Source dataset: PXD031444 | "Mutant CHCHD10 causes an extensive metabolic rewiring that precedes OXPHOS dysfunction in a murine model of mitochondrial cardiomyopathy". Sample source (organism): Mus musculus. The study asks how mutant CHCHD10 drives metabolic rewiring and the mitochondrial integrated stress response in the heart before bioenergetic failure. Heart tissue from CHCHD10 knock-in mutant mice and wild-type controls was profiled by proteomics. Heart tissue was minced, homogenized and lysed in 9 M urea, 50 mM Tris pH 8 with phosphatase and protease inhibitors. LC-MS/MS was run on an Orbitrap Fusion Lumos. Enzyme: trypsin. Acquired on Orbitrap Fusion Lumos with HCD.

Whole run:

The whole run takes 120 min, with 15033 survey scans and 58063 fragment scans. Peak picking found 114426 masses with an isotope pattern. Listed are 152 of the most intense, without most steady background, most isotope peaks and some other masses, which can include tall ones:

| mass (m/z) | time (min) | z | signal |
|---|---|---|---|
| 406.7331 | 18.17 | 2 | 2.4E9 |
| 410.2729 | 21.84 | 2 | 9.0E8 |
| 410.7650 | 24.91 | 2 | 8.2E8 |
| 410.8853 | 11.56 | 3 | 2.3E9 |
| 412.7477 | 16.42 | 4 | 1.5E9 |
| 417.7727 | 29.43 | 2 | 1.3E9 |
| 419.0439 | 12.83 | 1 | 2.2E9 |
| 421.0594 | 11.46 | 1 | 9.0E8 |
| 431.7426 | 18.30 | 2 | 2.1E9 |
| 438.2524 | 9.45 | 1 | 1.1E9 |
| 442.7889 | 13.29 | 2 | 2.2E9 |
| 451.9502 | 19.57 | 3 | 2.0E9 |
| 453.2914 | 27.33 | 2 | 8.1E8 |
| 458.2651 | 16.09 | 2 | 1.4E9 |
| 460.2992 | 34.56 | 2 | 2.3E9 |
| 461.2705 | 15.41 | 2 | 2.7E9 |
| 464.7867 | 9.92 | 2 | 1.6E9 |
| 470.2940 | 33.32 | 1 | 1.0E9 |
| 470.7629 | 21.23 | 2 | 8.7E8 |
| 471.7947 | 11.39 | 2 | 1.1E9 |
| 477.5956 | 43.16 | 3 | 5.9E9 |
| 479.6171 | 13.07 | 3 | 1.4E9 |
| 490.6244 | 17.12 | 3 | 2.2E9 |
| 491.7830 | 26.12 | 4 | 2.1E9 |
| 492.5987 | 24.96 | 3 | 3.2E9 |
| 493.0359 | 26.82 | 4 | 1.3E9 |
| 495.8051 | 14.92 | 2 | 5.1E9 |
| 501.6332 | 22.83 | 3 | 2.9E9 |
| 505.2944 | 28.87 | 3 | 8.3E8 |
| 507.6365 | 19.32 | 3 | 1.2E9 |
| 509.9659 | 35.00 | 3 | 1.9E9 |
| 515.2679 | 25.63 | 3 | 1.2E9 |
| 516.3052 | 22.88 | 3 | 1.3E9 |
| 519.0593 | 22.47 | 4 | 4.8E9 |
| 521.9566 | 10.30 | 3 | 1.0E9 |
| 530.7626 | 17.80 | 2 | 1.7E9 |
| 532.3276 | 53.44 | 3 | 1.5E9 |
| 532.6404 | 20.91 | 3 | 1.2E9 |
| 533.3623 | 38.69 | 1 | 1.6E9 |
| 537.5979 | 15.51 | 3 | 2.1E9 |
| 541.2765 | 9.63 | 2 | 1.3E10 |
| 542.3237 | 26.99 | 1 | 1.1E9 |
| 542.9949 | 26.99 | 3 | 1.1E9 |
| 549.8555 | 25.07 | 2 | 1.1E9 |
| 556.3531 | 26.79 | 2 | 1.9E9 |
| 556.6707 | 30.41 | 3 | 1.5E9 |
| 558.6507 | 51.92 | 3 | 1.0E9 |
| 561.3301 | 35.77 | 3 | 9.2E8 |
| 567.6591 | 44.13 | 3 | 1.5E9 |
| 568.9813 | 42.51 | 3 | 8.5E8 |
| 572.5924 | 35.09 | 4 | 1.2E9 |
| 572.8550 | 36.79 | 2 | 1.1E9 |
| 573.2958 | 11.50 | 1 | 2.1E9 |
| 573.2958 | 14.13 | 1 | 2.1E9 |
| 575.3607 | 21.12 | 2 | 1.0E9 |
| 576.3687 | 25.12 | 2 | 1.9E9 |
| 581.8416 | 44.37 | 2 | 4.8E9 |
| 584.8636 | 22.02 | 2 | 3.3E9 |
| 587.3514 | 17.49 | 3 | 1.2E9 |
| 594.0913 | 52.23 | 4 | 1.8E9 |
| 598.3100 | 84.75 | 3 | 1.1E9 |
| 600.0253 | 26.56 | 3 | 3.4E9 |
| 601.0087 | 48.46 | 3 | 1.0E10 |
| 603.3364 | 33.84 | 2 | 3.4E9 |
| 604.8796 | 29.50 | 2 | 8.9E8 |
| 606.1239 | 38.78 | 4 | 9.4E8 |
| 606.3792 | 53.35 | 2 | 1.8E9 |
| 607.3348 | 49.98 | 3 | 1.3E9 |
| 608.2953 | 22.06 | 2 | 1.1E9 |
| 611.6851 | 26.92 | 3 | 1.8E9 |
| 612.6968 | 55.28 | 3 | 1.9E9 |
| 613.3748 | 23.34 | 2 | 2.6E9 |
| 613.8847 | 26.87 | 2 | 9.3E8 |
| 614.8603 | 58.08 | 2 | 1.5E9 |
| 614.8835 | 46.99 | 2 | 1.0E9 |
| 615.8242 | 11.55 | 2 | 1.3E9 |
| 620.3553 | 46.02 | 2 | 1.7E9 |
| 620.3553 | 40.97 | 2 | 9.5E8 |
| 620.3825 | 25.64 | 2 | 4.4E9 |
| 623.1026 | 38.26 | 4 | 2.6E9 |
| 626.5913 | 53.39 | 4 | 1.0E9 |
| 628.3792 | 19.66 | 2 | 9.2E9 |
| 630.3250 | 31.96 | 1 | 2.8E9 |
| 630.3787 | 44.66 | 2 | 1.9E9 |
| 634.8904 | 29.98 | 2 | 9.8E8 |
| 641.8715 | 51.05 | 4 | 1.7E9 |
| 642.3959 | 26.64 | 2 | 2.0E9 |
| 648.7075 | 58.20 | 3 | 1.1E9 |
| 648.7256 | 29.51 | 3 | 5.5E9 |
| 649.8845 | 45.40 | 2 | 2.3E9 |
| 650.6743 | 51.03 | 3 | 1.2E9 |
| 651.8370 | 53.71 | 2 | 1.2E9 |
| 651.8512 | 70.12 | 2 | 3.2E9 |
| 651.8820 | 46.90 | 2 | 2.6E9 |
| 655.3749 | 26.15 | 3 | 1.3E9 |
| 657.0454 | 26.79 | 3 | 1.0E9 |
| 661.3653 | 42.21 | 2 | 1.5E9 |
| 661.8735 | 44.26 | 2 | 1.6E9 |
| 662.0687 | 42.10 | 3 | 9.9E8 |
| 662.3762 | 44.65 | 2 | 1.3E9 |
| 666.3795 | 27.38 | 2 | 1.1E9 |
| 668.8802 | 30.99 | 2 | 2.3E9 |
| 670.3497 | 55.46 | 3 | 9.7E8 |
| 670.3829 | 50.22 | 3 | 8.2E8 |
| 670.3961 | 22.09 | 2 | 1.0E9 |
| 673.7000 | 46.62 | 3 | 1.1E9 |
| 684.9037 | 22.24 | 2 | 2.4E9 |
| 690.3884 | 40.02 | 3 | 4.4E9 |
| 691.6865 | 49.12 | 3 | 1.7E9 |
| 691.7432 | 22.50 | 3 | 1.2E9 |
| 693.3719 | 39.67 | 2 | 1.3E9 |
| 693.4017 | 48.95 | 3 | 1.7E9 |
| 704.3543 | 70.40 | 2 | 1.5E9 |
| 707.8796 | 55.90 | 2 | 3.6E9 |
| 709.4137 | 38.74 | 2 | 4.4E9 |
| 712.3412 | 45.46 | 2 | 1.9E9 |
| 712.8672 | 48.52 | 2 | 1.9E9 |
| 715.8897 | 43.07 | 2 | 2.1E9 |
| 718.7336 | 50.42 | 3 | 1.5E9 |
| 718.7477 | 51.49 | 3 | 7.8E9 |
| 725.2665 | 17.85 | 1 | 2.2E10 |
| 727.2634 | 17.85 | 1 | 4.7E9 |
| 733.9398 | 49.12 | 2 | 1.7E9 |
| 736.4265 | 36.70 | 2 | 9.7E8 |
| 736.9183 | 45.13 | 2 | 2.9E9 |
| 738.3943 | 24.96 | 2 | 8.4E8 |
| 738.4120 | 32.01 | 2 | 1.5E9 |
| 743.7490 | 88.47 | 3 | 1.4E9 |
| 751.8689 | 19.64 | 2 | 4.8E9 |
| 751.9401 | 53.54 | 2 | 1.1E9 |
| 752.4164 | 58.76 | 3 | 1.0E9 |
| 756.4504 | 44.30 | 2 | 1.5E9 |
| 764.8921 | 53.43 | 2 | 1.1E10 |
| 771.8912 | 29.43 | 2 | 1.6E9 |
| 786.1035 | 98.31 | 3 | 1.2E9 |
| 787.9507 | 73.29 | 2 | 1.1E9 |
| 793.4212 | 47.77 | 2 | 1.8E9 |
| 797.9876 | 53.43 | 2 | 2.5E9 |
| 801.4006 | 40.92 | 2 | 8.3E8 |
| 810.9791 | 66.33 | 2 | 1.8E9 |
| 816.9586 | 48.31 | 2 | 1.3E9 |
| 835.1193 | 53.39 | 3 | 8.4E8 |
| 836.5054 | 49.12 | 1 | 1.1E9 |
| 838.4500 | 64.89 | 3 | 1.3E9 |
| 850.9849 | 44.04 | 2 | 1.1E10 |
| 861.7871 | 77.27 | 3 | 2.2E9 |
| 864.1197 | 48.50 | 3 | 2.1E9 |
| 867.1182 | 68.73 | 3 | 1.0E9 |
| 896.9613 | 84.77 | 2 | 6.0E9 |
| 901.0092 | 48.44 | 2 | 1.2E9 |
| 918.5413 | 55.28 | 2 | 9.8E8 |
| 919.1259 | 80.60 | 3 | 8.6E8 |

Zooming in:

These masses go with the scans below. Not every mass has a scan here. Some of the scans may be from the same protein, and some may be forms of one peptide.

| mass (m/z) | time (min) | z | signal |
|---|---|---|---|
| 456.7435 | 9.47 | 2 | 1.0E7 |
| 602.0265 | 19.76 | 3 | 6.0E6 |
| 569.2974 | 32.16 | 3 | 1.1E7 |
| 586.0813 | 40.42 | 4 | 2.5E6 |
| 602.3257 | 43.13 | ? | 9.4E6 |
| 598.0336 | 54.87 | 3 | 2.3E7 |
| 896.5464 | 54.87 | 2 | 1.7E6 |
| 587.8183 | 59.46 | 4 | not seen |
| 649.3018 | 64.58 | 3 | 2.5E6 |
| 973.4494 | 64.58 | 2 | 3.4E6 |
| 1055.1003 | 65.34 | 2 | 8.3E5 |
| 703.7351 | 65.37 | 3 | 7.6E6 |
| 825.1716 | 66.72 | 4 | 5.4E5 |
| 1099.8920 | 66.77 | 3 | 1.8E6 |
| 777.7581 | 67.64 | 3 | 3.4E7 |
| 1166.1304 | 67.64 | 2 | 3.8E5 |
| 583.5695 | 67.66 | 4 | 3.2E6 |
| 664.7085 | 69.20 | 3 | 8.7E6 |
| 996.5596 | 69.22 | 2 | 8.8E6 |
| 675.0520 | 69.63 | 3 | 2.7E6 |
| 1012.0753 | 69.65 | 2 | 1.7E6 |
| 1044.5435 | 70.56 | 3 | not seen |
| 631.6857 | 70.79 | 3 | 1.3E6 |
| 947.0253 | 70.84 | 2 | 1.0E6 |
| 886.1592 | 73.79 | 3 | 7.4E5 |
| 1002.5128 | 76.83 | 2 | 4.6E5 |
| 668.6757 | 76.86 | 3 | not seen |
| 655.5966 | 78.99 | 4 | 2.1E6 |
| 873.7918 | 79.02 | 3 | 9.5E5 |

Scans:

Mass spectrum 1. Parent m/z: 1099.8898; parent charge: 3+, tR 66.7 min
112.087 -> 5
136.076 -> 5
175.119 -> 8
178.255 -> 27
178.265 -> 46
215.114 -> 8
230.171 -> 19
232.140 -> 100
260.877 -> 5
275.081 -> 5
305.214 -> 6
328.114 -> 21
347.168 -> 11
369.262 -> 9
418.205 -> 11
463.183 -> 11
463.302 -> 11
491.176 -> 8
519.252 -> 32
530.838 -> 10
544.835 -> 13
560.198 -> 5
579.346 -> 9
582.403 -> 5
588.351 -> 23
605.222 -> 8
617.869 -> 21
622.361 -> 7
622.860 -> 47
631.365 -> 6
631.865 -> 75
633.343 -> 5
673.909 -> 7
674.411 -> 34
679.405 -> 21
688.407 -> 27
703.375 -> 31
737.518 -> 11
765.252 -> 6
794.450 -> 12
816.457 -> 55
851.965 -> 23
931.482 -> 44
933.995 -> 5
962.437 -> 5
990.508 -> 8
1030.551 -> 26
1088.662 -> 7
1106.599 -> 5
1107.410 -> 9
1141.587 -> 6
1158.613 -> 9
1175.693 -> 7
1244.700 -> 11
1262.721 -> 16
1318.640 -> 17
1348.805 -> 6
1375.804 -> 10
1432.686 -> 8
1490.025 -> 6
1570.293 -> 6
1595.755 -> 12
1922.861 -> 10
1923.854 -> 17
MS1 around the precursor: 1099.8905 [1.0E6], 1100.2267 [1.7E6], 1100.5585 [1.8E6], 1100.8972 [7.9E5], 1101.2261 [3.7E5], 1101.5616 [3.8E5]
Ranked matches:
- [TMTpro]-K[TMTpro]STYSSLPDDYNC[Carbamidomethyl]QVDLALTADGR, 99%
Protein: Large ribosomal subunit protein mL42 (Mrpl42, Q9CPV3)
Fragment assignments: imm(R-NH3) (112.087), imm(Y) (136.076), y1 (175.119), y2-NH3 (215.114), y2 (232.140), int NC[Carbamidomethyl] (275.081), cleaved tag (305.214), int PDD (328.114), y3 (347.168), b1²⁺ (369.262), y4 (418.205), b3²⁺ (463.302), int PDDY (491.176), y5 (519.252), b4²⁺ (544.835), b5-H2O²⁺ (579.346), b5²⁺ (588.351), int PDDYN (605.222), b6-H2O²⁺ (622.860), b6²⁺ (631.865), b7-H2O²⁺ (679.405), b7²⁺ (688.407), y7 (703.375), b1 (737.518), int PDDYNC[Carbamidomethyl] (765.252), b9²⁺ (794.450), y8 (816.457), b10²⁺ (851.965), y9 (931.482), b12²⁺ (990.508), y10 (1030.551), b4 (1088.662), y11-NH3 (1141.587), y11 (1158.613), b5 (1175.693), b6 (1262.721), y12 (1318.640), b7 (1375.804), y13 (1432.686), y14 (1595.755), y17 (1922.861), y17 iso1 (1923.854)

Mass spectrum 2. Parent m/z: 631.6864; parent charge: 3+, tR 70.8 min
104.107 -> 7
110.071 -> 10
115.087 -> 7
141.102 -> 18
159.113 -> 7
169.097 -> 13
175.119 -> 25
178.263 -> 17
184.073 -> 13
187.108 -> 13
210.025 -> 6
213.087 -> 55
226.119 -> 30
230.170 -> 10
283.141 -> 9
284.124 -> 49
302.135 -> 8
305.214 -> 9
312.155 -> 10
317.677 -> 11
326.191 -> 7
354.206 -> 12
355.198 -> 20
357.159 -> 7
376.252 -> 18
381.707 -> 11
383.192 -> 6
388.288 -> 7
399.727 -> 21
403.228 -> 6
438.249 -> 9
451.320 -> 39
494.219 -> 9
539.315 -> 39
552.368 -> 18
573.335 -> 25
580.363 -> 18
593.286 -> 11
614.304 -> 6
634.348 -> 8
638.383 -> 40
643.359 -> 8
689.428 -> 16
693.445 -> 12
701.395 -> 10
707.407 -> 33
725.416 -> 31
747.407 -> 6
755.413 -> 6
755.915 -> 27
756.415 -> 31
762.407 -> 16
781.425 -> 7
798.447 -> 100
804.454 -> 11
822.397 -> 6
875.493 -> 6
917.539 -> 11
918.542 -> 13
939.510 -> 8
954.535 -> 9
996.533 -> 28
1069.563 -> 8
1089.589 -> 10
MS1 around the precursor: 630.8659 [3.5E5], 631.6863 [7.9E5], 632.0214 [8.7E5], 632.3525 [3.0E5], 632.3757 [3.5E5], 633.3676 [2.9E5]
Ranked matches:
- [TMTpro]-AYVSVDGVPQGILDR, 99%
Protein: Beta-galactosidase (Glb1, P23780)
Fragment assignments: y1 (175.119), int PQG (283.141), int SVD-H2O (284.124), int SVD (302.135), cleaved tag (305.214), b1 (376.252), y7²⁺ (399.727), y3 (403.228), b2 (539.315), y5 (573.335), b3 (638.383), y6 (701.395), b4-H2O (707.407), b4 (725.416), y7-NH3 (781.425), y7 (798.447), b6 (939.510), y9 (954.535), b7 (996.533), y10 (1069.563)
Probable co-eluting peptide: [TMTpro]-SNQQLVDIIEK[TMTpro], 3+, precursor 632.38. Ions: y1 (451.320), y2 (580.363), b3 (634.348), y3 (693.445), b4 (762.407), b5 (875.493), b7 (1089.589)

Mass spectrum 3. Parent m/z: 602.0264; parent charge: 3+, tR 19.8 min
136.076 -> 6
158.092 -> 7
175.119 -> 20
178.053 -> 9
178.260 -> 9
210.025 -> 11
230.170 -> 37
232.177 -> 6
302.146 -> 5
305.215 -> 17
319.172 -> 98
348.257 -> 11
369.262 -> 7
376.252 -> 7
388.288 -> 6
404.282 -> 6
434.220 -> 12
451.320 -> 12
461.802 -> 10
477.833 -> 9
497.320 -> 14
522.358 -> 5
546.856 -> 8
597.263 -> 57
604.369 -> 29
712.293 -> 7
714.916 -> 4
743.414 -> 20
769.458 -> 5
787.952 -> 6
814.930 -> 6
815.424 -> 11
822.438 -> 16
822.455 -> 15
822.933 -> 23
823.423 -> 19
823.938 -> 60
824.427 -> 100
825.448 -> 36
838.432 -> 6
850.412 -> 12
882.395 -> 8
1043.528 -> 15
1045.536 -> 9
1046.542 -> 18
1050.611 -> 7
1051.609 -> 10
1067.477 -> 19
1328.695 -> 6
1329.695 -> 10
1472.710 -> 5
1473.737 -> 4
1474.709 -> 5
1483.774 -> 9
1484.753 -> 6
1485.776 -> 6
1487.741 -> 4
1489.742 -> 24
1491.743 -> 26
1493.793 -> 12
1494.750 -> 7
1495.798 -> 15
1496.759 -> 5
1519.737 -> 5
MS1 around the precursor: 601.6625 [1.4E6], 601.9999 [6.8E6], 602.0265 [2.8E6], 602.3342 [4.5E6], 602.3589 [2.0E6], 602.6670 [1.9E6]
Ranked matches:
- [TMTpro]-ATEEDK[TMTpro]AK[TMTpro], 90%
Protein: Vacuolar protein sorting-associated protein 4A (Vps4a, Q8VEJ9)
Fragment assignments: cleaved tag (305.215), a1 (348.257), b1 (376.252), y1 (451.320), y3²⁺ (477.833), y2 (522.358), y7²⁺ (714.916), b5 (850.412)
Probable co-eluting peptide: [TMTpro]-K[TMTpro]GQAVDYDGSR, 3+, precursor 602.00. Ions: y1 (175.119), y3 (319.172), y5 (597.263), y6 (712.293), y8 (882.395), y10 (1067.477)

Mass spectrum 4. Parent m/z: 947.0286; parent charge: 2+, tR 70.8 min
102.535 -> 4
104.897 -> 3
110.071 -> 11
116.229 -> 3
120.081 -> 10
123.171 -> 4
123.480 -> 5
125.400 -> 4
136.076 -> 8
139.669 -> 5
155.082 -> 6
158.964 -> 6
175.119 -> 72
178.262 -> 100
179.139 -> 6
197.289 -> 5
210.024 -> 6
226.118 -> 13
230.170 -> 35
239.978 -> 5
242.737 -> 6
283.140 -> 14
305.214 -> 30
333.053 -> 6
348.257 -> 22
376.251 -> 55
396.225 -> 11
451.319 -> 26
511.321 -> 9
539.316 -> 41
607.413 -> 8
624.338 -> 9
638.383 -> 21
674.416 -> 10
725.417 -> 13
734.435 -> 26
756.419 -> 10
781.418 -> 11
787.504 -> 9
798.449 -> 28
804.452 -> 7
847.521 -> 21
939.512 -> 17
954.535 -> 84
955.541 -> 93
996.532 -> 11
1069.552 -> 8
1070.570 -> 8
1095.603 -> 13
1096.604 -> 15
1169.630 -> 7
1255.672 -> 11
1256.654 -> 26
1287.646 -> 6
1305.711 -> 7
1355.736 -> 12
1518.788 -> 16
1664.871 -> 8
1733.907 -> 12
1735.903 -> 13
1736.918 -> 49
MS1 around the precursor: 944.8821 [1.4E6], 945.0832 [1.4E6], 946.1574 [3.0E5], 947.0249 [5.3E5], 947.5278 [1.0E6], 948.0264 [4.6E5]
Same neutral mass as scan 2, in a different charge state and at about the same time. Recurring here: that scan's b3, b4, b6, b7, y1, y7, y9 and y10.
Ranked matches:
- [TMTpro]-AYVSVDGVPQGILDR, 99%
Protein: Beta-galactosidase (Glb1, P23780)
Fragment assignments: imm(Y) (136.076), y1 (175.119), int PQG (283.140), cleaved tag (305.214), a1 (348.257), b1 (376.251), int PQGI (396.225), a2 (511.321), b2 (539.316), int PQGILD (624.338), b3 (638.383), b4 (725.417), y7-NH3 (781.418), y7 (798.449), b6 (939.512), y9 (954.535), y9 iso1 (955.541), b7 (996.532), y10 (1069.552), b8 (1095.603), b8 iso1 (1096.604), y12 (1255.672)

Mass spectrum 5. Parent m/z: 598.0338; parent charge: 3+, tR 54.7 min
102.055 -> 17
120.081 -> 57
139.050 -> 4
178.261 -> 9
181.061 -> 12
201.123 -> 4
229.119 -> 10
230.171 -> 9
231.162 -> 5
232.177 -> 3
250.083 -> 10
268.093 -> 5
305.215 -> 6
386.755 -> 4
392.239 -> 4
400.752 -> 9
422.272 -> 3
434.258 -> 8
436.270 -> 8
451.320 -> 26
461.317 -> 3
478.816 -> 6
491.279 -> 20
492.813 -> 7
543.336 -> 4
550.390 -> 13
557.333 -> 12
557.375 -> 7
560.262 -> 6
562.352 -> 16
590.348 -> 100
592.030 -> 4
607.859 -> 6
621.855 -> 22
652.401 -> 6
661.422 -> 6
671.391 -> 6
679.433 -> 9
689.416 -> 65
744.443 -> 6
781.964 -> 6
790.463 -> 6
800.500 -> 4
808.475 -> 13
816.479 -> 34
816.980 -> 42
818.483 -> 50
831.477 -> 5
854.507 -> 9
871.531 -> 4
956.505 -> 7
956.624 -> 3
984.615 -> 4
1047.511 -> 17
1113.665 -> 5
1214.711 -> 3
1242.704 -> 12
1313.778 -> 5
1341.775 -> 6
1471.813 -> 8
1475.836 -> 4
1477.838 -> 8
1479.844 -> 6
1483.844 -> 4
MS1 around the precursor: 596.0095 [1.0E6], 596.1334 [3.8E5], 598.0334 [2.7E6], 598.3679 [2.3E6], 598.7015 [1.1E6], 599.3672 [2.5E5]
Ranked matches:
- [TMTpro]-RLPEAIEEVK[TMTpro], 99%
Protein: Glyoxylate reductase/hydroxypyruvate reductase (Grhpr, Q91Z53)
Fragment assignments: imm(E) (102.055), b1²⁺ (231.162), cleaved tag (305.215), b4-NH3²⁺ (392.239), b4²⁺ (400.752), b5²⁺ (436.270), y1 (451.320), b1 (461.317), b6²⁺ (492.813), y2 (550.390), b7²⁺ (557.333), b2-NH3 (557.375), parent-H2O³⁺ (592.030), b8²⁺ (621.855), y3-H2O (661.422), b9²⁺ (671.391), y3 (679.433), y4-H2O (790.463), b4 (800.500), y4 (808.475), b5-NH3 (854.507), b5 (871.531), a6 (956.624), b6 (984.615), b7 (1113.665), a8 (1214.711), b8 (1242.704), y9-H2O (1313.778), b9 (1341.775)

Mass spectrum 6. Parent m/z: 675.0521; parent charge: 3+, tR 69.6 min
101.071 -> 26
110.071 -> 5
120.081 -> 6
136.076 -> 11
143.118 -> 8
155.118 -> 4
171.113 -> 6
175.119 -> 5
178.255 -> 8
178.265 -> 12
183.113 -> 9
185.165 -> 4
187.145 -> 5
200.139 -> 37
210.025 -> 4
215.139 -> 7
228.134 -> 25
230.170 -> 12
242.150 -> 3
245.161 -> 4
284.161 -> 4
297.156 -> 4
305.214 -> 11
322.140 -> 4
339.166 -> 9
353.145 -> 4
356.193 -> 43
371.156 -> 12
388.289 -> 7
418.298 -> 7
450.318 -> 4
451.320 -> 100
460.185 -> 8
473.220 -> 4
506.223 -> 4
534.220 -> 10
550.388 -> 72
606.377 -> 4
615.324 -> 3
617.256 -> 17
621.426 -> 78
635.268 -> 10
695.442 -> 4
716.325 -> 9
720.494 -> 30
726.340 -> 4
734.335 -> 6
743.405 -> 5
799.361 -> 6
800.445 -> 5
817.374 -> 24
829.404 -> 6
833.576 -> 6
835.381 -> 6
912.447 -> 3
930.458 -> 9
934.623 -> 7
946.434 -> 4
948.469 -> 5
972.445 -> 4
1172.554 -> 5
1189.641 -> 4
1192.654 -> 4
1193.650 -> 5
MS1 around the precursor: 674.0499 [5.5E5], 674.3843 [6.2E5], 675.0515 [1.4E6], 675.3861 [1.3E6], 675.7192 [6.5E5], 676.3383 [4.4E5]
Ranked matches:
- NLQPGSEYTVTLVAVK[TMTpro], 99%
Protein: Fibronectin (Fn1, P11276)
Fragment assignments: imm(Q) (101.071), imm(Y) (136.076), int VA-CO (143.118), int VA (171.113), int TL-CO (187.145), a2 (200.139), int TL (215.139), b2 (228.134), int LQ (242.150), cleaved tag (305.214), b3-NH3 (339.166), b3 (356.193), int PGSE (371.156), y1 (451.320), int PGSEY (534.220), y2 (550.388), y3 (621.426), int PGSEYT (635.268), y4 (720.494), b7 (726.340), y5 (833.576), y6 (934.623), b9-H2O (972.445), b11-H2O (1172.554)

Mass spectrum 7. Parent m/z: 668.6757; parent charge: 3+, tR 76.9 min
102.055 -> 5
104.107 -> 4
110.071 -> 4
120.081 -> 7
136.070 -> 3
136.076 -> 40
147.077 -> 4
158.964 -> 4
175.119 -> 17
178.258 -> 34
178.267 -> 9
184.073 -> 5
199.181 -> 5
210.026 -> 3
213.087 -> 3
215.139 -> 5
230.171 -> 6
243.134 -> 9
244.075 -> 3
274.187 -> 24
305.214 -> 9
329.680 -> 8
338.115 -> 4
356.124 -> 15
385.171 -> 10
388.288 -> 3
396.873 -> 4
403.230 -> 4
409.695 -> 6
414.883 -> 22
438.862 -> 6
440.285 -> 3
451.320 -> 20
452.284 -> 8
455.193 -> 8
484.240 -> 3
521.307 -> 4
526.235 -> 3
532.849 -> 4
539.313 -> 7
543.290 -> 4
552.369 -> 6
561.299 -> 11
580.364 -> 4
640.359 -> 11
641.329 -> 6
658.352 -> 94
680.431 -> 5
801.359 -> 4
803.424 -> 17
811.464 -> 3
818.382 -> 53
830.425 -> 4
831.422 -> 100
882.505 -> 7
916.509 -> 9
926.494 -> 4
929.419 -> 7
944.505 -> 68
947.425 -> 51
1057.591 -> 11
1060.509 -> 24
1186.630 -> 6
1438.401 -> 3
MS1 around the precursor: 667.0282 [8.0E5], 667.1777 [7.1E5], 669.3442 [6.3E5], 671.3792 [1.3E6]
Ranked matches:
- [TMTpro]-FSEYLLEC[Carbamidomethyl]PSAEVR, 99%
Protein: Ubiquitin carboxyl-terminal hydrolase 9X (Usp9x, P70398)
Fragment assignments: imm(E) (102.055), imm(F) (120.081), imm(Y) (136.076), y1 (175.119), int LE-CO (215.139), int LE (243.134), y2 (274.187), cleaved tag (305.214), y6²⁺ (329.680), int PSAE (385.171), y3 (403.230), y7²⁺ (409.695), b1 (452.284), int PSAEV (484.240), b2-H2O (521.307), b2 (539.313), y5-H2O (543.290), y5 (561.299), a3 (640.359), y6-NH3 (641.329), y6 (658.352), y7-NH3 (801.359), a4 (803.424), y7 (818.382), b4 (831.422), a5 (916.509), b5-H2O (926.494), y8-H2O (929.419), b5 (944.505), y8 (947.425), b6 (1057.591), y9 (1060.509), b7 (1186.630)

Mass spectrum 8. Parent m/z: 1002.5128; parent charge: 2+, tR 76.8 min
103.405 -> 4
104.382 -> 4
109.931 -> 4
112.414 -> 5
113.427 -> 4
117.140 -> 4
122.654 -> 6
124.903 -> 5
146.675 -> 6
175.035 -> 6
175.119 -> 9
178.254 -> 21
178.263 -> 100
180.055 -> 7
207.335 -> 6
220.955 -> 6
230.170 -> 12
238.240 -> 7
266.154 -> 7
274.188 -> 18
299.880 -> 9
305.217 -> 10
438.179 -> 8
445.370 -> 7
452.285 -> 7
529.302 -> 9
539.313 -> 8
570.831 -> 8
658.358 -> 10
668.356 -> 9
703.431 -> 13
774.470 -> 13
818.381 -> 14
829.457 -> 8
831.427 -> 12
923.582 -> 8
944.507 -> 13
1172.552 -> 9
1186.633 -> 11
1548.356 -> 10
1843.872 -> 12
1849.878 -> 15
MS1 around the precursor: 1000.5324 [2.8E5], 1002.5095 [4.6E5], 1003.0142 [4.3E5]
Same neutral mass as scan 7, in a different charge state and at about the same time. The peaks in common include scan 7's b2, b4, b5, b7, y1, y2, y6 and y7.
Ranked matches:
- [TMTpro]-FSEYLLEC[Carbamidomethyl]PSAEVR, 99%
Protein: Ubiquitin carboxyl-terminal hydrolase 9X (Usp9x, P70398)
Fragment assignments: y1 (175.119), y2 (274.188), cleaved tag (305.217), b1 (452.285), b2 (539.313), y6 (658.358), b3 (668.356), y7 (818.381), b4 (831.427), b5 (944.507), b7 (1186.633)

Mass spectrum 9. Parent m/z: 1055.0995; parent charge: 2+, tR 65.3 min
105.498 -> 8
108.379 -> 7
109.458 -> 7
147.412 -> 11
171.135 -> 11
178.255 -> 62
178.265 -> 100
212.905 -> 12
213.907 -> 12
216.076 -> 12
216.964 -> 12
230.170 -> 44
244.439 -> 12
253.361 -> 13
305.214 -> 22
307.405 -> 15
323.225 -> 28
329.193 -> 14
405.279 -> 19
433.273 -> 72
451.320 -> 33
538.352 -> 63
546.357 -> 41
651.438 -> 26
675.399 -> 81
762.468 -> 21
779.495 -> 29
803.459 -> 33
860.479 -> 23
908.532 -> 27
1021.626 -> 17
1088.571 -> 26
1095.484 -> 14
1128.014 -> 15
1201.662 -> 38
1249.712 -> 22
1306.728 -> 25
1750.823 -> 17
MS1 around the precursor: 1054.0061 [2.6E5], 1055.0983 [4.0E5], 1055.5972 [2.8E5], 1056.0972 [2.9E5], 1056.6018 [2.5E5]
Ranked matches:
- [TMTpro]-QLEQGPMIEQLSK[TMTpro], 99%
Protein: Large ribosomal subunit protein mL42 (Mrpl42, Q9CPV3)
Fragment assignments: cleaved tag (305.214), a1 (405.279), b1 (433.273), y1 (451.320), y2 (538.352), b2 (546.357), y3 (651.438), b3 (675.399), y4-NH3 (762.468), y4 (779.495), b4 (803.459), b5 (860.479), y5 (908.532), y6 (1021.626), b7 (1088.571), b8 (1201.662), y8 (1249.712), y9 (1306.728)

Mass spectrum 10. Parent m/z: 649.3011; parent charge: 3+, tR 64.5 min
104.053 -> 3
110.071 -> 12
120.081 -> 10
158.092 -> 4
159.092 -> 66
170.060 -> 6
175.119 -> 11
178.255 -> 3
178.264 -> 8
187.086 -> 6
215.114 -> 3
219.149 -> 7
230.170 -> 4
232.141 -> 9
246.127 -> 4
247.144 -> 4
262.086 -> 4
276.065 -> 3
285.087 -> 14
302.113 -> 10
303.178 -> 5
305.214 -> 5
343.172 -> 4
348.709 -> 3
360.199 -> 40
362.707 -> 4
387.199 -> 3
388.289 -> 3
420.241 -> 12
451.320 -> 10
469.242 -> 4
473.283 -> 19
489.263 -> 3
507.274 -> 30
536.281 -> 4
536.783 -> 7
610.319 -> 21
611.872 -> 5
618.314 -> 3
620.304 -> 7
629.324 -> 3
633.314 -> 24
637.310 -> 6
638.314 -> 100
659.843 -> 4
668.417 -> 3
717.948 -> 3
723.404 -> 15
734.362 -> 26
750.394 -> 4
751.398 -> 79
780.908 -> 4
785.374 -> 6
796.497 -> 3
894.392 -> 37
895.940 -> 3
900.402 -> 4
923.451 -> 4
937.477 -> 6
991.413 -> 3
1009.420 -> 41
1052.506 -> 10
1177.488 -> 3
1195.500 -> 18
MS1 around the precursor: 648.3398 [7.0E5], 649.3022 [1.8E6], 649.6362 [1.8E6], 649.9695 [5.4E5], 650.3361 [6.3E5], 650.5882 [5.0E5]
Ranked matches:
- [TMTpro]-DSMIWDC[Carbamidomethyl]TC[Carbamidomethyl]IGAGR, 99%
Protein: Fibronectin (Fn1, P11276)
Fragment assignments: imm(M) (104.053), y1-NH3 (158.092), imm(W) (159.092), y1 (175.119), y2-NH3 (215.114), y2 (232.141), int C[Carbamidomethyl]T (262.086), int DC[Carbamidomethyl] (276.065), int WD (302.113), y3 (303.178), cleaved tag (305.214), y4-NH3 (343.172), y4 (360.199), b1 (420.241), y5 (473.283), b2-H2O (489.263), b2 (507.274), a3 (610.319), b3-H2O (620.304), y6 (633.314), b3 (638.314), a4 (723.404), y7 (734.362), b4 (751.398), y8 (894.392), b5 (937.477), y9-H2O (991.413), y9 (1009.420), b6 (1052.506), y10-H2O (1177.488), y10 (1195.500)

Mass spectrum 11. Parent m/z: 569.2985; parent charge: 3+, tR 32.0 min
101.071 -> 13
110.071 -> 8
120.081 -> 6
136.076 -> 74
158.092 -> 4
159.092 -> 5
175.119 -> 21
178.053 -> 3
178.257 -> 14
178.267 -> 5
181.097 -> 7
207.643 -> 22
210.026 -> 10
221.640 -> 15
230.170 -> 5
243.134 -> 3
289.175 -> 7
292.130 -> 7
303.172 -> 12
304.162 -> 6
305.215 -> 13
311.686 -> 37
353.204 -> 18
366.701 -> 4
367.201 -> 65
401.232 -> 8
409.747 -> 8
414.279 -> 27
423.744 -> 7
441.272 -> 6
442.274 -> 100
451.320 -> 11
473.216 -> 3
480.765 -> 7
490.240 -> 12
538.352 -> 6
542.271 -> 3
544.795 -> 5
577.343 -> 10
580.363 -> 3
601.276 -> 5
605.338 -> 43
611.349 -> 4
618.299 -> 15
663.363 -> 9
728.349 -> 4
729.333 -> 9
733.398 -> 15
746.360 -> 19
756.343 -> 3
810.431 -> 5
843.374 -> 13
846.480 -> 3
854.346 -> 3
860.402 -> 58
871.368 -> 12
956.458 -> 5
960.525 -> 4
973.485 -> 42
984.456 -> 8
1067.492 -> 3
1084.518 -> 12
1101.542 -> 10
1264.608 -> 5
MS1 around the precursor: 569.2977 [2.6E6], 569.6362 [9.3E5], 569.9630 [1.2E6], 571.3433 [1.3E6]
Ranked matches:
- [TMTpro]-HYQINQQWER, 99%
Protein: Fibronectin (Fn1, P11276)
Fragment assignments: imm(Q) (101.071), imm(H) (110.071), imm(Y) (136.076), y1-NH3 (158.092), imm(W) (159.092), y1 (175.119), b1²⁺ (221.640), int YQ (292.130), b2²⁺ (303.172), y2 (304.162), cleaved tag (305.215), b3²⁺ (367.201), a1 (414.279), b4²⁺ (423.744), b1 (442.274), y3-NH3 (473.216), b5²⁺ (480.765), y3 (490.240), y8-H2O²⁺ (542.271), b6²⁺ (544.795), a2 (577.343), y4-NH3 (601.276), b2 (605.338), y4 (618.299), y5-H2O (728.349), y5-NH3 (729.333), b3 (733.398), y5 (746.360), y6-NH3 (843.374), b4 (846.480), y6 (860.402), y7-NH3 (956.458), b5 (960.525), y7 (973.485), y8-NH3 (1084.518), y8 (1101.542), y9 (1264.608)

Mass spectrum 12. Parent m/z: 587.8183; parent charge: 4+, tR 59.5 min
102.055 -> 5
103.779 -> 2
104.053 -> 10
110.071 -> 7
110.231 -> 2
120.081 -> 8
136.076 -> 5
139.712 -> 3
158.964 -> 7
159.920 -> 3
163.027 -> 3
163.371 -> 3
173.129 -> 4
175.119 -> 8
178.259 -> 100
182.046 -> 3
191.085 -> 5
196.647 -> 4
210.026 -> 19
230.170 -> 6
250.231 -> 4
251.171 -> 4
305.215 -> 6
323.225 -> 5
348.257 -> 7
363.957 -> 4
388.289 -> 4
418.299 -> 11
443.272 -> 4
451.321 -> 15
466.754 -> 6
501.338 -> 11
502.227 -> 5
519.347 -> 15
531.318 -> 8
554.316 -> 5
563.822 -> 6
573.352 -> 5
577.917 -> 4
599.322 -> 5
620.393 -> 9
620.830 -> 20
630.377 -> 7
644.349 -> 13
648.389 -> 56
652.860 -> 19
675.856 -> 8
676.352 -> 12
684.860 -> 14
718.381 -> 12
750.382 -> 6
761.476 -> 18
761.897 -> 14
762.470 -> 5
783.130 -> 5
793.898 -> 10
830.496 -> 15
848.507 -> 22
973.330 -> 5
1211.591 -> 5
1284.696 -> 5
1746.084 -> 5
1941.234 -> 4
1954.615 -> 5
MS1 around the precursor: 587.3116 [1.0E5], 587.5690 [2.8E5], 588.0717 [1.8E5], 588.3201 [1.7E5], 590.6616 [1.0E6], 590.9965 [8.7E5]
Ranked matches:
- [TMTpro]-LTELSMQDEELM[Oxidation]K[TMTpro]R with an M+1 precursor, 99%
Protein: Mitochondrial import inner membrane translocase subunit Tim10 (Timm10, P62073)
Fragment assignments: imm(E) (102.055), imm(M) (104.053), y1 (175.119), cleaved tag (305.215), b1 (418.299), b2-H2O (501.338), b2 (519.347), y6-H2O²⁺ (554.316), a3 (620.393), y7²⁺ (620.830), b3-H2O (630.377), b3 (648.389), y8-CH4SO²⁺ (652.860), y8-H2O²⁺ (675.856), y8-NH3²⁺ (676.352), y8²⁺ (684.860), y9-CH4SO²⁺ (718.381), y9²⁺ (750.382), b4 (761.476), y10-CH4SO²⁺ (761.897), y10²⁺ (793.898), b5-H2O (830.496), b5 (848.507)

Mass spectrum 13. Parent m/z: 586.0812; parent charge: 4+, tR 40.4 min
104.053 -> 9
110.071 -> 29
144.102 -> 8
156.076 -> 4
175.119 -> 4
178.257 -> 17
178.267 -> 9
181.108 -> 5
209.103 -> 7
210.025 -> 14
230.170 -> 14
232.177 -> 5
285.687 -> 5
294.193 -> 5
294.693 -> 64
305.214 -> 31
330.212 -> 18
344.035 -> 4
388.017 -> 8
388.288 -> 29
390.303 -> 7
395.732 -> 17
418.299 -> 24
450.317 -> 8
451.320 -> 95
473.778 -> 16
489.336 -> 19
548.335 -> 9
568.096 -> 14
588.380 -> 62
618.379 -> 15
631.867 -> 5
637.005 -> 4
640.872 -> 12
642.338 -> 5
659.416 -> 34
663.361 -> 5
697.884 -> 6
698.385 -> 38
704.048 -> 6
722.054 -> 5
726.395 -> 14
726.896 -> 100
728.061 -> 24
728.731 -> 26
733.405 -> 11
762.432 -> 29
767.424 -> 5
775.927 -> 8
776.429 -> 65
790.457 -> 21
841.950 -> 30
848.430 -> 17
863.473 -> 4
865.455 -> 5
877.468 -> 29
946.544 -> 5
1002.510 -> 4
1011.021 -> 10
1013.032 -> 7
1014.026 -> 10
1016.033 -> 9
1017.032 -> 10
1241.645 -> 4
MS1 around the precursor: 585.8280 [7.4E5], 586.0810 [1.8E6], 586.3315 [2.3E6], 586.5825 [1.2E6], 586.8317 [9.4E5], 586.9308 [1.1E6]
Ranked matches:
- [TMTpro]-LAEDDK[TMTpro]DGVMAHK[TMTpro], 99%
Protein: Ubiquitin carboxyl-terminal hydrolase 9X (Usp9x, P70398) (or a close relative)
Fragment assignments: imm(M) (104.053), imm(H) (110.071), int AH-CO (181.108), int AH (209.103), y2²⁺ (294.693), cleaved tag (305.214), y3²⁺ (330.212), a1 (390.303), y4²⁺ (395.732), b1 (418.299), y1 (451.320), y6²⁺ (473.778), b2 (489.336), int DK[TMTpro] (548.335), y2 (588.380), b3 (618.379), b6-H2O²⁺ (631.867), b6²⁺ (640.872), y3 (659.416), int DDK[TMTpro] (663.361), b7²⁺ (698.385), b8²⁺ (726.896), b4 (733.405), b9-H2O²⁺ (767.424), b9²⁺ (776.429), y4 (790.457), b10²⁺ (841.950), b5 (848.430), b11²⁺ (877.468), y6 (946.544)

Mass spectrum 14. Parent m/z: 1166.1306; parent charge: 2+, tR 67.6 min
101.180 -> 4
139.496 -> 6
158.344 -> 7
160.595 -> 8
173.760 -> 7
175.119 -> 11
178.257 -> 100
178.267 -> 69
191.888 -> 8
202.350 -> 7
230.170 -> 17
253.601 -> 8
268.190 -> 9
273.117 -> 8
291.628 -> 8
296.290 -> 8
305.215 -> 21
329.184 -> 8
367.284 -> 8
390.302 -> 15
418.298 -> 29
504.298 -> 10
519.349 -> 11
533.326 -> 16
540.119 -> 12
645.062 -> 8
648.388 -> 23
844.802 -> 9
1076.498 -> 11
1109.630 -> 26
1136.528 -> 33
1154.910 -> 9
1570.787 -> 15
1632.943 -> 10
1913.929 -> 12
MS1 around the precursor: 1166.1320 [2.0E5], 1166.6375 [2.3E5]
Ranked matches:
- [TMTpro]-LTELSMQDEELMK[TMTpro]R, 90%
Protein: Mitochondrial import inner membrane translocase subunit Tim10 (Timm10, P62073)
Fragment assignments: y1 (175.119), cleaved tag (305.215), a1 (390.302), b1 (418.298), b2 (519.349), b3 (648.388), y6 (1109.630), y10 (1570.787)

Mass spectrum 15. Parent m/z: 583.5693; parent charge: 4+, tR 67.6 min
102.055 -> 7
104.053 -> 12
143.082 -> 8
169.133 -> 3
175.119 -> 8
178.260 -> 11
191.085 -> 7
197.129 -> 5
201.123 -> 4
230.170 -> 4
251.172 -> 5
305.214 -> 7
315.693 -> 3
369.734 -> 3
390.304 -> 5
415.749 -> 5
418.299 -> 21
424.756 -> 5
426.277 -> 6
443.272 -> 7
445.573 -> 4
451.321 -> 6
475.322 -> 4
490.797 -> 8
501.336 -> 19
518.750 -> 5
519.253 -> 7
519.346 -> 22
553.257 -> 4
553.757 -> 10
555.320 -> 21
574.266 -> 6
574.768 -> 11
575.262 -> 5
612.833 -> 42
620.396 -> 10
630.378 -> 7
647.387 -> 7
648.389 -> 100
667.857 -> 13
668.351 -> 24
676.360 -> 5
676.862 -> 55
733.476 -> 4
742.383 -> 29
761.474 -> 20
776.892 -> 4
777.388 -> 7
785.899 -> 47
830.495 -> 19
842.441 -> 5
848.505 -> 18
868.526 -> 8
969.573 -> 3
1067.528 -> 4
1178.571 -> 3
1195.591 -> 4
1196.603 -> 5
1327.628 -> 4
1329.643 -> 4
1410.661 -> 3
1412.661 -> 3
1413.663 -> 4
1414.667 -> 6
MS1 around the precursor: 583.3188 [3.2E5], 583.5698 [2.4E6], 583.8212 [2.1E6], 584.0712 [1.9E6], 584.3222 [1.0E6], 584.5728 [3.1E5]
Same neutral mass as scan 14, at another charge and at about the same time. Shared peaks include scan 14's b1, b2, b3 and y1.
Ranked matches:
- [TMTpro]-LTELSMQDEELMK[TMTpro]R, 99%
Protein: Mitochondrial import inner membrane translocase subunit Tim10 (Timm10, P62073)
Fragment assignments: imm(E) (102.055), imm(M) (104.053), y1 (175.119), int LS (201.123), cleaved tag (305.214), y3²⁺ (369.734), a1 (390.304), b1 (418.299), y4²⁺ (426.277), y5²⁺ (490.797), b2-H2O (501.336), b2 (519.346), y6²⁺ (555.320), y7²⁺ (612.833), a3 (620.396), b3-H2O (630.378), b3 (648.389), y8-H2O²⁺ (667.857), y8-NH3²⁺ (668.351), y8²⁺ (676.862), a4 (733.476), y9²⁺ (742.383), b4 (761.474), y10-H2O²⁺ (776.892), y10-NH3²⁺ (777.388), y10²⁺ (785.899), b5-H2O (830.495), y11²⁺ (842.441), b5 (848.505)

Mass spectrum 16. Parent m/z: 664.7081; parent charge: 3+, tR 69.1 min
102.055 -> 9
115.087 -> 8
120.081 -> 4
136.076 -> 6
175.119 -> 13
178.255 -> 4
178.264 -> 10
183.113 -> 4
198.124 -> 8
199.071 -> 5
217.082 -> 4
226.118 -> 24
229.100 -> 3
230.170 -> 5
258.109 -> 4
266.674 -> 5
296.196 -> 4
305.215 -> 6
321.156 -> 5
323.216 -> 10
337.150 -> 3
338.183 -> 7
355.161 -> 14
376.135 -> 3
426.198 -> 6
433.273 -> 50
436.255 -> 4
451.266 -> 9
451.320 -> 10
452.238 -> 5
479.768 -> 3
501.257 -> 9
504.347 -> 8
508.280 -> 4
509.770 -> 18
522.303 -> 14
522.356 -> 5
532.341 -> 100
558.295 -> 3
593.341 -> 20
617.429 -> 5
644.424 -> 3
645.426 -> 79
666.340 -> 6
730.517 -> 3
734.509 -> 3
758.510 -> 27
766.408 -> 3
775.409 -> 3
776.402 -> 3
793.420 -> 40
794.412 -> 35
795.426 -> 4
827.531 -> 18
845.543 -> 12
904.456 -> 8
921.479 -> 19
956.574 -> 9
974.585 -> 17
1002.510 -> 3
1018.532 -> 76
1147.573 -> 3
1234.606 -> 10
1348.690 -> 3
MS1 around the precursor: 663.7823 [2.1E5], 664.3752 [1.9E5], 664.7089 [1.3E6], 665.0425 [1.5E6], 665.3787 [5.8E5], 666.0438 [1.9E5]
Ranked matches:
- [TMTpro]-QVLLSEPQEAAALYR, 99%
Protein: Acylamino-acid-releasing enzyme (Apeh, Q8R146)
Fragment assignments: imm(E) (102.055), imm(Y) (136.076), y1 (175.119), int PQ-CO (198.124), int SE-H2O (199.071), int SE (217.082), int PQ (226.118), int QE (258.109), cleaved tag (305.215), y2-NH3 (321.156), int EPQ-H2O (337.150), y2 (338.183), int EPQ (355.161), int PQEA (426.198), b1 (433.273), y3 (451.266), y8-H2O²⁺ (452.238), y9-NH3²⁺ (501.257), a2 (504.347), y9²⁺ (509.770), y4 (522.303), b2 (532.341), y5 (593.341), a3 (617.429), b3 (645.426), a4 (730.517), b4 (758.510), y7-H2O (775.409), y7 (793.420), b5-H2O (827.531), b5 (845.543), y8-NH3 (904.456), y8 (921.479), b6-H2O (956.574), b6 (974.585), y9 (1018.532), y10 (1147.573), y11 (1234.606)

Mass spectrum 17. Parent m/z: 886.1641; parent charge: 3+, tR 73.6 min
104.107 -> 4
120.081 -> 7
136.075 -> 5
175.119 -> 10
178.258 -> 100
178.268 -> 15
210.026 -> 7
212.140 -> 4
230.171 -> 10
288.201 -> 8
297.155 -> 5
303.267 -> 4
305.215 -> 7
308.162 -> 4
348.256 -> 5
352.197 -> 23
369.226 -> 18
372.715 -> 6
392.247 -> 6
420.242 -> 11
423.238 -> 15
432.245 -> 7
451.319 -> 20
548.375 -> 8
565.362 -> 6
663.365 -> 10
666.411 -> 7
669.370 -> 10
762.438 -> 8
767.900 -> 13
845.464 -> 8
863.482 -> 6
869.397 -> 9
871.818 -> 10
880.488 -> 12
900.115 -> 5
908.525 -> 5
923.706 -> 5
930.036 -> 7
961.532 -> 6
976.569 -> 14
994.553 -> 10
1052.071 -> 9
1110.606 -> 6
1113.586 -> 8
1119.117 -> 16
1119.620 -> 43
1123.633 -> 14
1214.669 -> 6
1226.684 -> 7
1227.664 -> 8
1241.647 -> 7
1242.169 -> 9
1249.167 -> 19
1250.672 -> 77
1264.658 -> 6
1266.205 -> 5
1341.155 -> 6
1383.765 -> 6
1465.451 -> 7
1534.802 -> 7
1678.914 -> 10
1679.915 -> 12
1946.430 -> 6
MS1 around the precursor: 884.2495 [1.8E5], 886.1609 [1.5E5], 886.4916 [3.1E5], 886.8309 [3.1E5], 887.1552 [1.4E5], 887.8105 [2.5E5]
Ranked matches:
- [TMTpro]-DTLTSRPAQGVITTLENVSPPR, 90%
Protein: Fibronectin (Fn1, P11276)
Fragment assignments: y1 (175.119), int PAQ (297.155), cleaved tag (305.215), y3-NH3 (352.197), y3 (369.226), a1 (392.247), b1 (420.242), y6 (669.370), parent-NH3³⁺ (880.488), b15²⁺ (930.036), y18²⁺ (961.532), b16²⁺ (994.553), y21-NH3²⁺ (1110.606), y10 (1113.586), y21²⁺ (1119.117), y11 (1226.684), y16 (1678.914), y16 iso1 (1679.915)

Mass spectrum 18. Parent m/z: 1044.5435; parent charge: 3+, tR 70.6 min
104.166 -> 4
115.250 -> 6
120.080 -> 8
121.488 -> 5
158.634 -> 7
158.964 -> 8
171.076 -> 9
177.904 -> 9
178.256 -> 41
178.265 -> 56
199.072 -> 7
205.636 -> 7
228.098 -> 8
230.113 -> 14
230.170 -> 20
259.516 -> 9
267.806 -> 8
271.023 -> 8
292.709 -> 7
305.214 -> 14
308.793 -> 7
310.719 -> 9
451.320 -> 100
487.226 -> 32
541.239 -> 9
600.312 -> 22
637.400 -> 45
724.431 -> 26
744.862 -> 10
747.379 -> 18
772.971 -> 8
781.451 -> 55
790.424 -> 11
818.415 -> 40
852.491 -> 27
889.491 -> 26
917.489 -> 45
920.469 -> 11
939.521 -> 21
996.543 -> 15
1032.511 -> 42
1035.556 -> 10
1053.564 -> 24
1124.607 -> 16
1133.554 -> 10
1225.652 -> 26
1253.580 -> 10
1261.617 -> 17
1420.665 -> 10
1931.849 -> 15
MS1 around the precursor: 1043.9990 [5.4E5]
Ranked matches:
- SRQDLFAVDTQTGSVTSLTAGGSAGSWK[TMTpro], 90%
Protein: Acylamino-acid-releasing enzyme (Apeh, Q8R146)
Fragment assignments: imm(F) (120.080), int TQ (230.113), cleaved tag (305.214), y1 (451.320), b4 (487.226), b5 (600.312), y2 (637.400), y3 (724.431), b14-H2O²⁺ (744.862), b6 (747.379), y4 (781.451), a7 (790.424), b7 (818.415), y5 (852.491), a8 (889.491), b8 (917.489), y6 (939.521), y7 (996.543), b9 (1032.511), y8-H2O (1035.556), y8 (1053.564), y9 (1124.607), b10 (1133.554), y10 (1225.652), b11 (1261.617)

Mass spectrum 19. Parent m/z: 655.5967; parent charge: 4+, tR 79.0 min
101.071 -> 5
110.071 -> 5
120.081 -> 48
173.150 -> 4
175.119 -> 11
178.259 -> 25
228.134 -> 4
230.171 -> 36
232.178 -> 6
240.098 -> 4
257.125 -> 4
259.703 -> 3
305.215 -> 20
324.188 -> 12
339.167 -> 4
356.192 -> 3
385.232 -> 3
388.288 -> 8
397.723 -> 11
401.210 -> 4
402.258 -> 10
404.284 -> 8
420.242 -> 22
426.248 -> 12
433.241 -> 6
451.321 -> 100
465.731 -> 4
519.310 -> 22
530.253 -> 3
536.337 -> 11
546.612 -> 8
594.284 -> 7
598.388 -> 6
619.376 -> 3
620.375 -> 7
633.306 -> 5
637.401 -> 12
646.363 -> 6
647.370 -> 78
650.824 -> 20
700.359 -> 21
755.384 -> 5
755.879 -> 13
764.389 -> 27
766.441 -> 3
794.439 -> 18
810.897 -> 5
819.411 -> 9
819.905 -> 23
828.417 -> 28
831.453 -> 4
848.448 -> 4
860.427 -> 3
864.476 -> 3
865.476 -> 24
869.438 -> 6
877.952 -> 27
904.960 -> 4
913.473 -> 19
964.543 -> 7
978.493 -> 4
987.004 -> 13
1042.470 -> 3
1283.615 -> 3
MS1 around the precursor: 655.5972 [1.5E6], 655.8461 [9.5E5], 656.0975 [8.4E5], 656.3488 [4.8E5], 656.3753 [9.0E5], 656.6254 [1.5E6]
Ranked matches:
- [TMTpro]-DVQFAVQQVLQEEHFDARR, 99%
Protein: Acylamino-acid-releasing enzyme (Apeh, Q8R146)
Fragment assignments: imm(Q) (101.071), imm(H) (110.071), imm(F) (120.081), y1 (175.119), int VQ (228.134), int QQ (257.125), cleaved tag (305.215), int VQQ (356.192), y3-NH3 (385.232), y6²⁺ (401.210), y3 (402.258), b1 (420.242), y7²⁺ (465.731), b2 (519.310), y8²⁺ (530.253), y9²⁺ (594.284), a3 (619.376), b3 (647.370), y10²⁺ (650.824), y11²⁺ (700.359), y12-H2O²⁺ (755.384), y12-NH3²⁺ (755.879), y12²⁺ (764.389), a4 (766.441), b4 (794.439), y13-H2O²⁺ (819.411), y13-NH3²⁺ (819.905), y13²⁺ (828.417), b5-NH3 (848.448), b5 (865.476), y14-NH3²⁺ (869.438), y14²⁺ (877.952), y15-NH3²⁺ (904.960), y15²⁺ (913.473), b6 (964.543), y16²⁺ (987.004), y8-NH3 (1042.470), y10-NH3 (1283.615)

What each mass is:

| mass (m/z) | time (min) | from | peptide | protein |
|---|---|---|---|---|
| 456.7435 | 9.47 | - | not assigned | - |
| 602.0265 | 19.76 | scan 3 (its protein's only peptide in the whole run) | [TMTpro]-ATEEDK[TMTpro]AK[TMTpro] | Vps4a (rests on one peptide) |
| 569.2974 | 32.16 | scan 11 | [TMTpro]-HYQINQQWER | Fn1 |
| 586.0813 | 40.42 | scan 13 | [TMTpro]-LAEDDK[TMTpro]DGVMAHK[TMTpro] | Usp9x (or a close relative) |
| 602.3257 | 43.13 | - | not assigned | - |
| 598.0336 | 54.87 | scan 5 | [TMTpro]-RLPEAIEEVK[TMTpro] | Grhpr |
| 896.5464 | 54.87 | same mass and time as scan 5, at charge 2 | [TMTpro]-RLPEAIEEVK[TMTpro] | Grhpr |
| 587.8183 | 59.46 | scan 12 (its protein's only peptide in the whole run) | [TMTpro]-LTELSMQDEELM[Oxidation]K[TMTpro]R with an M+1 precursor | Timm10 (rests on one peptide) |
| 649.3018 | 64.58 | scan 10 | [TMTpro]-DSMIWDC[Carbamidomethyl]TC[Carbamidomethyl]IGAGR | Fn1 |
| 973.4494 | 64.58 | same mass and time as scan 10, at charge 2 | [TMTpro]-DSMIWDC[Carbamidomethyl]TC[Carbamidomethyl]IGAGR | Fn1 |
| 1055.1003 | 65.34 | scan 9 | [TMTpro]-QLEQGPMIEQLSK[TMTpro] | Mrpl42 |
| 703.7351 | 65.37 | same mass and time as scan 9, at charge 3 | [TMTpro]-QLEQGPMIEQLSK[TMTpro] | Mrpl42 |
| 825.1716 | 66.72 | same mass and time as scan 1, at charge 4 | [TMTpro]-K[TMTpro]STYSSLPDDYNC[Carbamidomethyl]QVDLALTADGR | Mrpl42 |
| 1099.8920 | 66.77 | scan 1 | [TMTpro]-K[TMTpro]STYSSLPDDYNC[Carbamidomethyl]QVDLALTADGR | Mrpl42 |
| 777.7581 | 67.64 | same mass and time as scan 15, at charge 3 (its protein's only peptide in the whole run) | [TMTpro]-LTELSMQDEELMK[TMTpro]R | Timm10 (rests on one peptide) |
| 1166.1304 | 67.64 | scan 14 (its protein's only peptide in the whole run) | [TMTpro]-LTELSMQDEELMK[TMTpro]R | Timm10 (rests on one peptide) |
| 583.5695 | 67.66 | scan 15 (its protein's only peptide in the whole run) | [TMTpro]-LTELSMQDEELMK[TMTpro]R | Timm10 (rests on one peptide) |
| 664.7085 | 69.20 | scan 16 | [TMTpro]-QVLLSEPQEAAALYR | Apeh |
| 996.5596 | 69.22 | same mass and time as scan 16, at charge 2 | [TMTpro]-QVLLSEPQEAAALYR | Apeh |
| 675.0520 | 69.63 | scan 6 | NLQPGSEYTVTLVAVK[TMTpro] | Fn1 |
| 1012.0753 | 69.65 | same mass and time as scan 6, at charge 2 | NLQPGSEYTVTLVAVK[TMTpro] | Fn1 |
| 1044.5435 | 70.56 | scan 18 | SRQDLFAVDTQTGSVTSLTAGGSAGSWK[TMTpro] | Apeh |
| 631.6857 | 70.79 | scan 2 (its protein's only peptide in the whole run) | [TMTpro]-AYVSVDGVPQGILDR | Glb1 (rests on one peptide) |
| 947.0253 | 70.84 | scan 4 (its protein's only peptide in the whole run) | [TMTpro]-AYVSVDGVPQGILDR | Glb1 (rests on one peptide) |
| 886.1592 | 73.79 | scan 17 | [TMTpro]-DTLTSRPAQGVITTLENVSPPR | Fn1 |
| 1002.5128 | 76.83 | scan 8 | [TMTpro]-FSEYLLEC[Carbamidomethyl]PSAEVR | Usp9x |
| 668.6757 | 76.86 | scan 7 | [TMTpro]-FSEYLLEC[Carbamidomethyl]PSAEVR | Usp9x |
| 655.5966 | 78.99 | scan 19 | [TMTpro]-DVQFAVQQVLQEEHFDARR | Apeh |
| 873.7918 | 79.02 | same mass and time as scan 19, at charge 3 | [TMTpro]-DVQFAVQQVLQEEHFDARR | Apeh |

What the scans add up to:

- Scans 1 and 9: 2 peptides of Large ribosomal subunit protein mL42 (Mrpl42, Q9CPV3). These scans cover residues 32-55 and 102-114 of its 142 residues.
- Scans 6, 10, 11 and 17: 4 peptides of Fibronectin (Fn1, P11276). These scans cover residues 59-68, 118-131, 1054-1069 and 1887-1908 of its 2477 residues.
- Scans 7, 8 and 13: 2 peptides of Ubiquitin carboxyl-terminal hydrolase 9X (Usp9x, P70398). These scans cover residues 494-506 and 2100-2113 of its 2559 residues. 1 of the peptides could also come from a close relative.
- Scans 16, 18 and 19: 3 peptides of Acylamino-acid-releasing enzyme (Apeh, Q8R146). These scans cover residues 4-18, 384-411 and 562-580 of its 732 residues.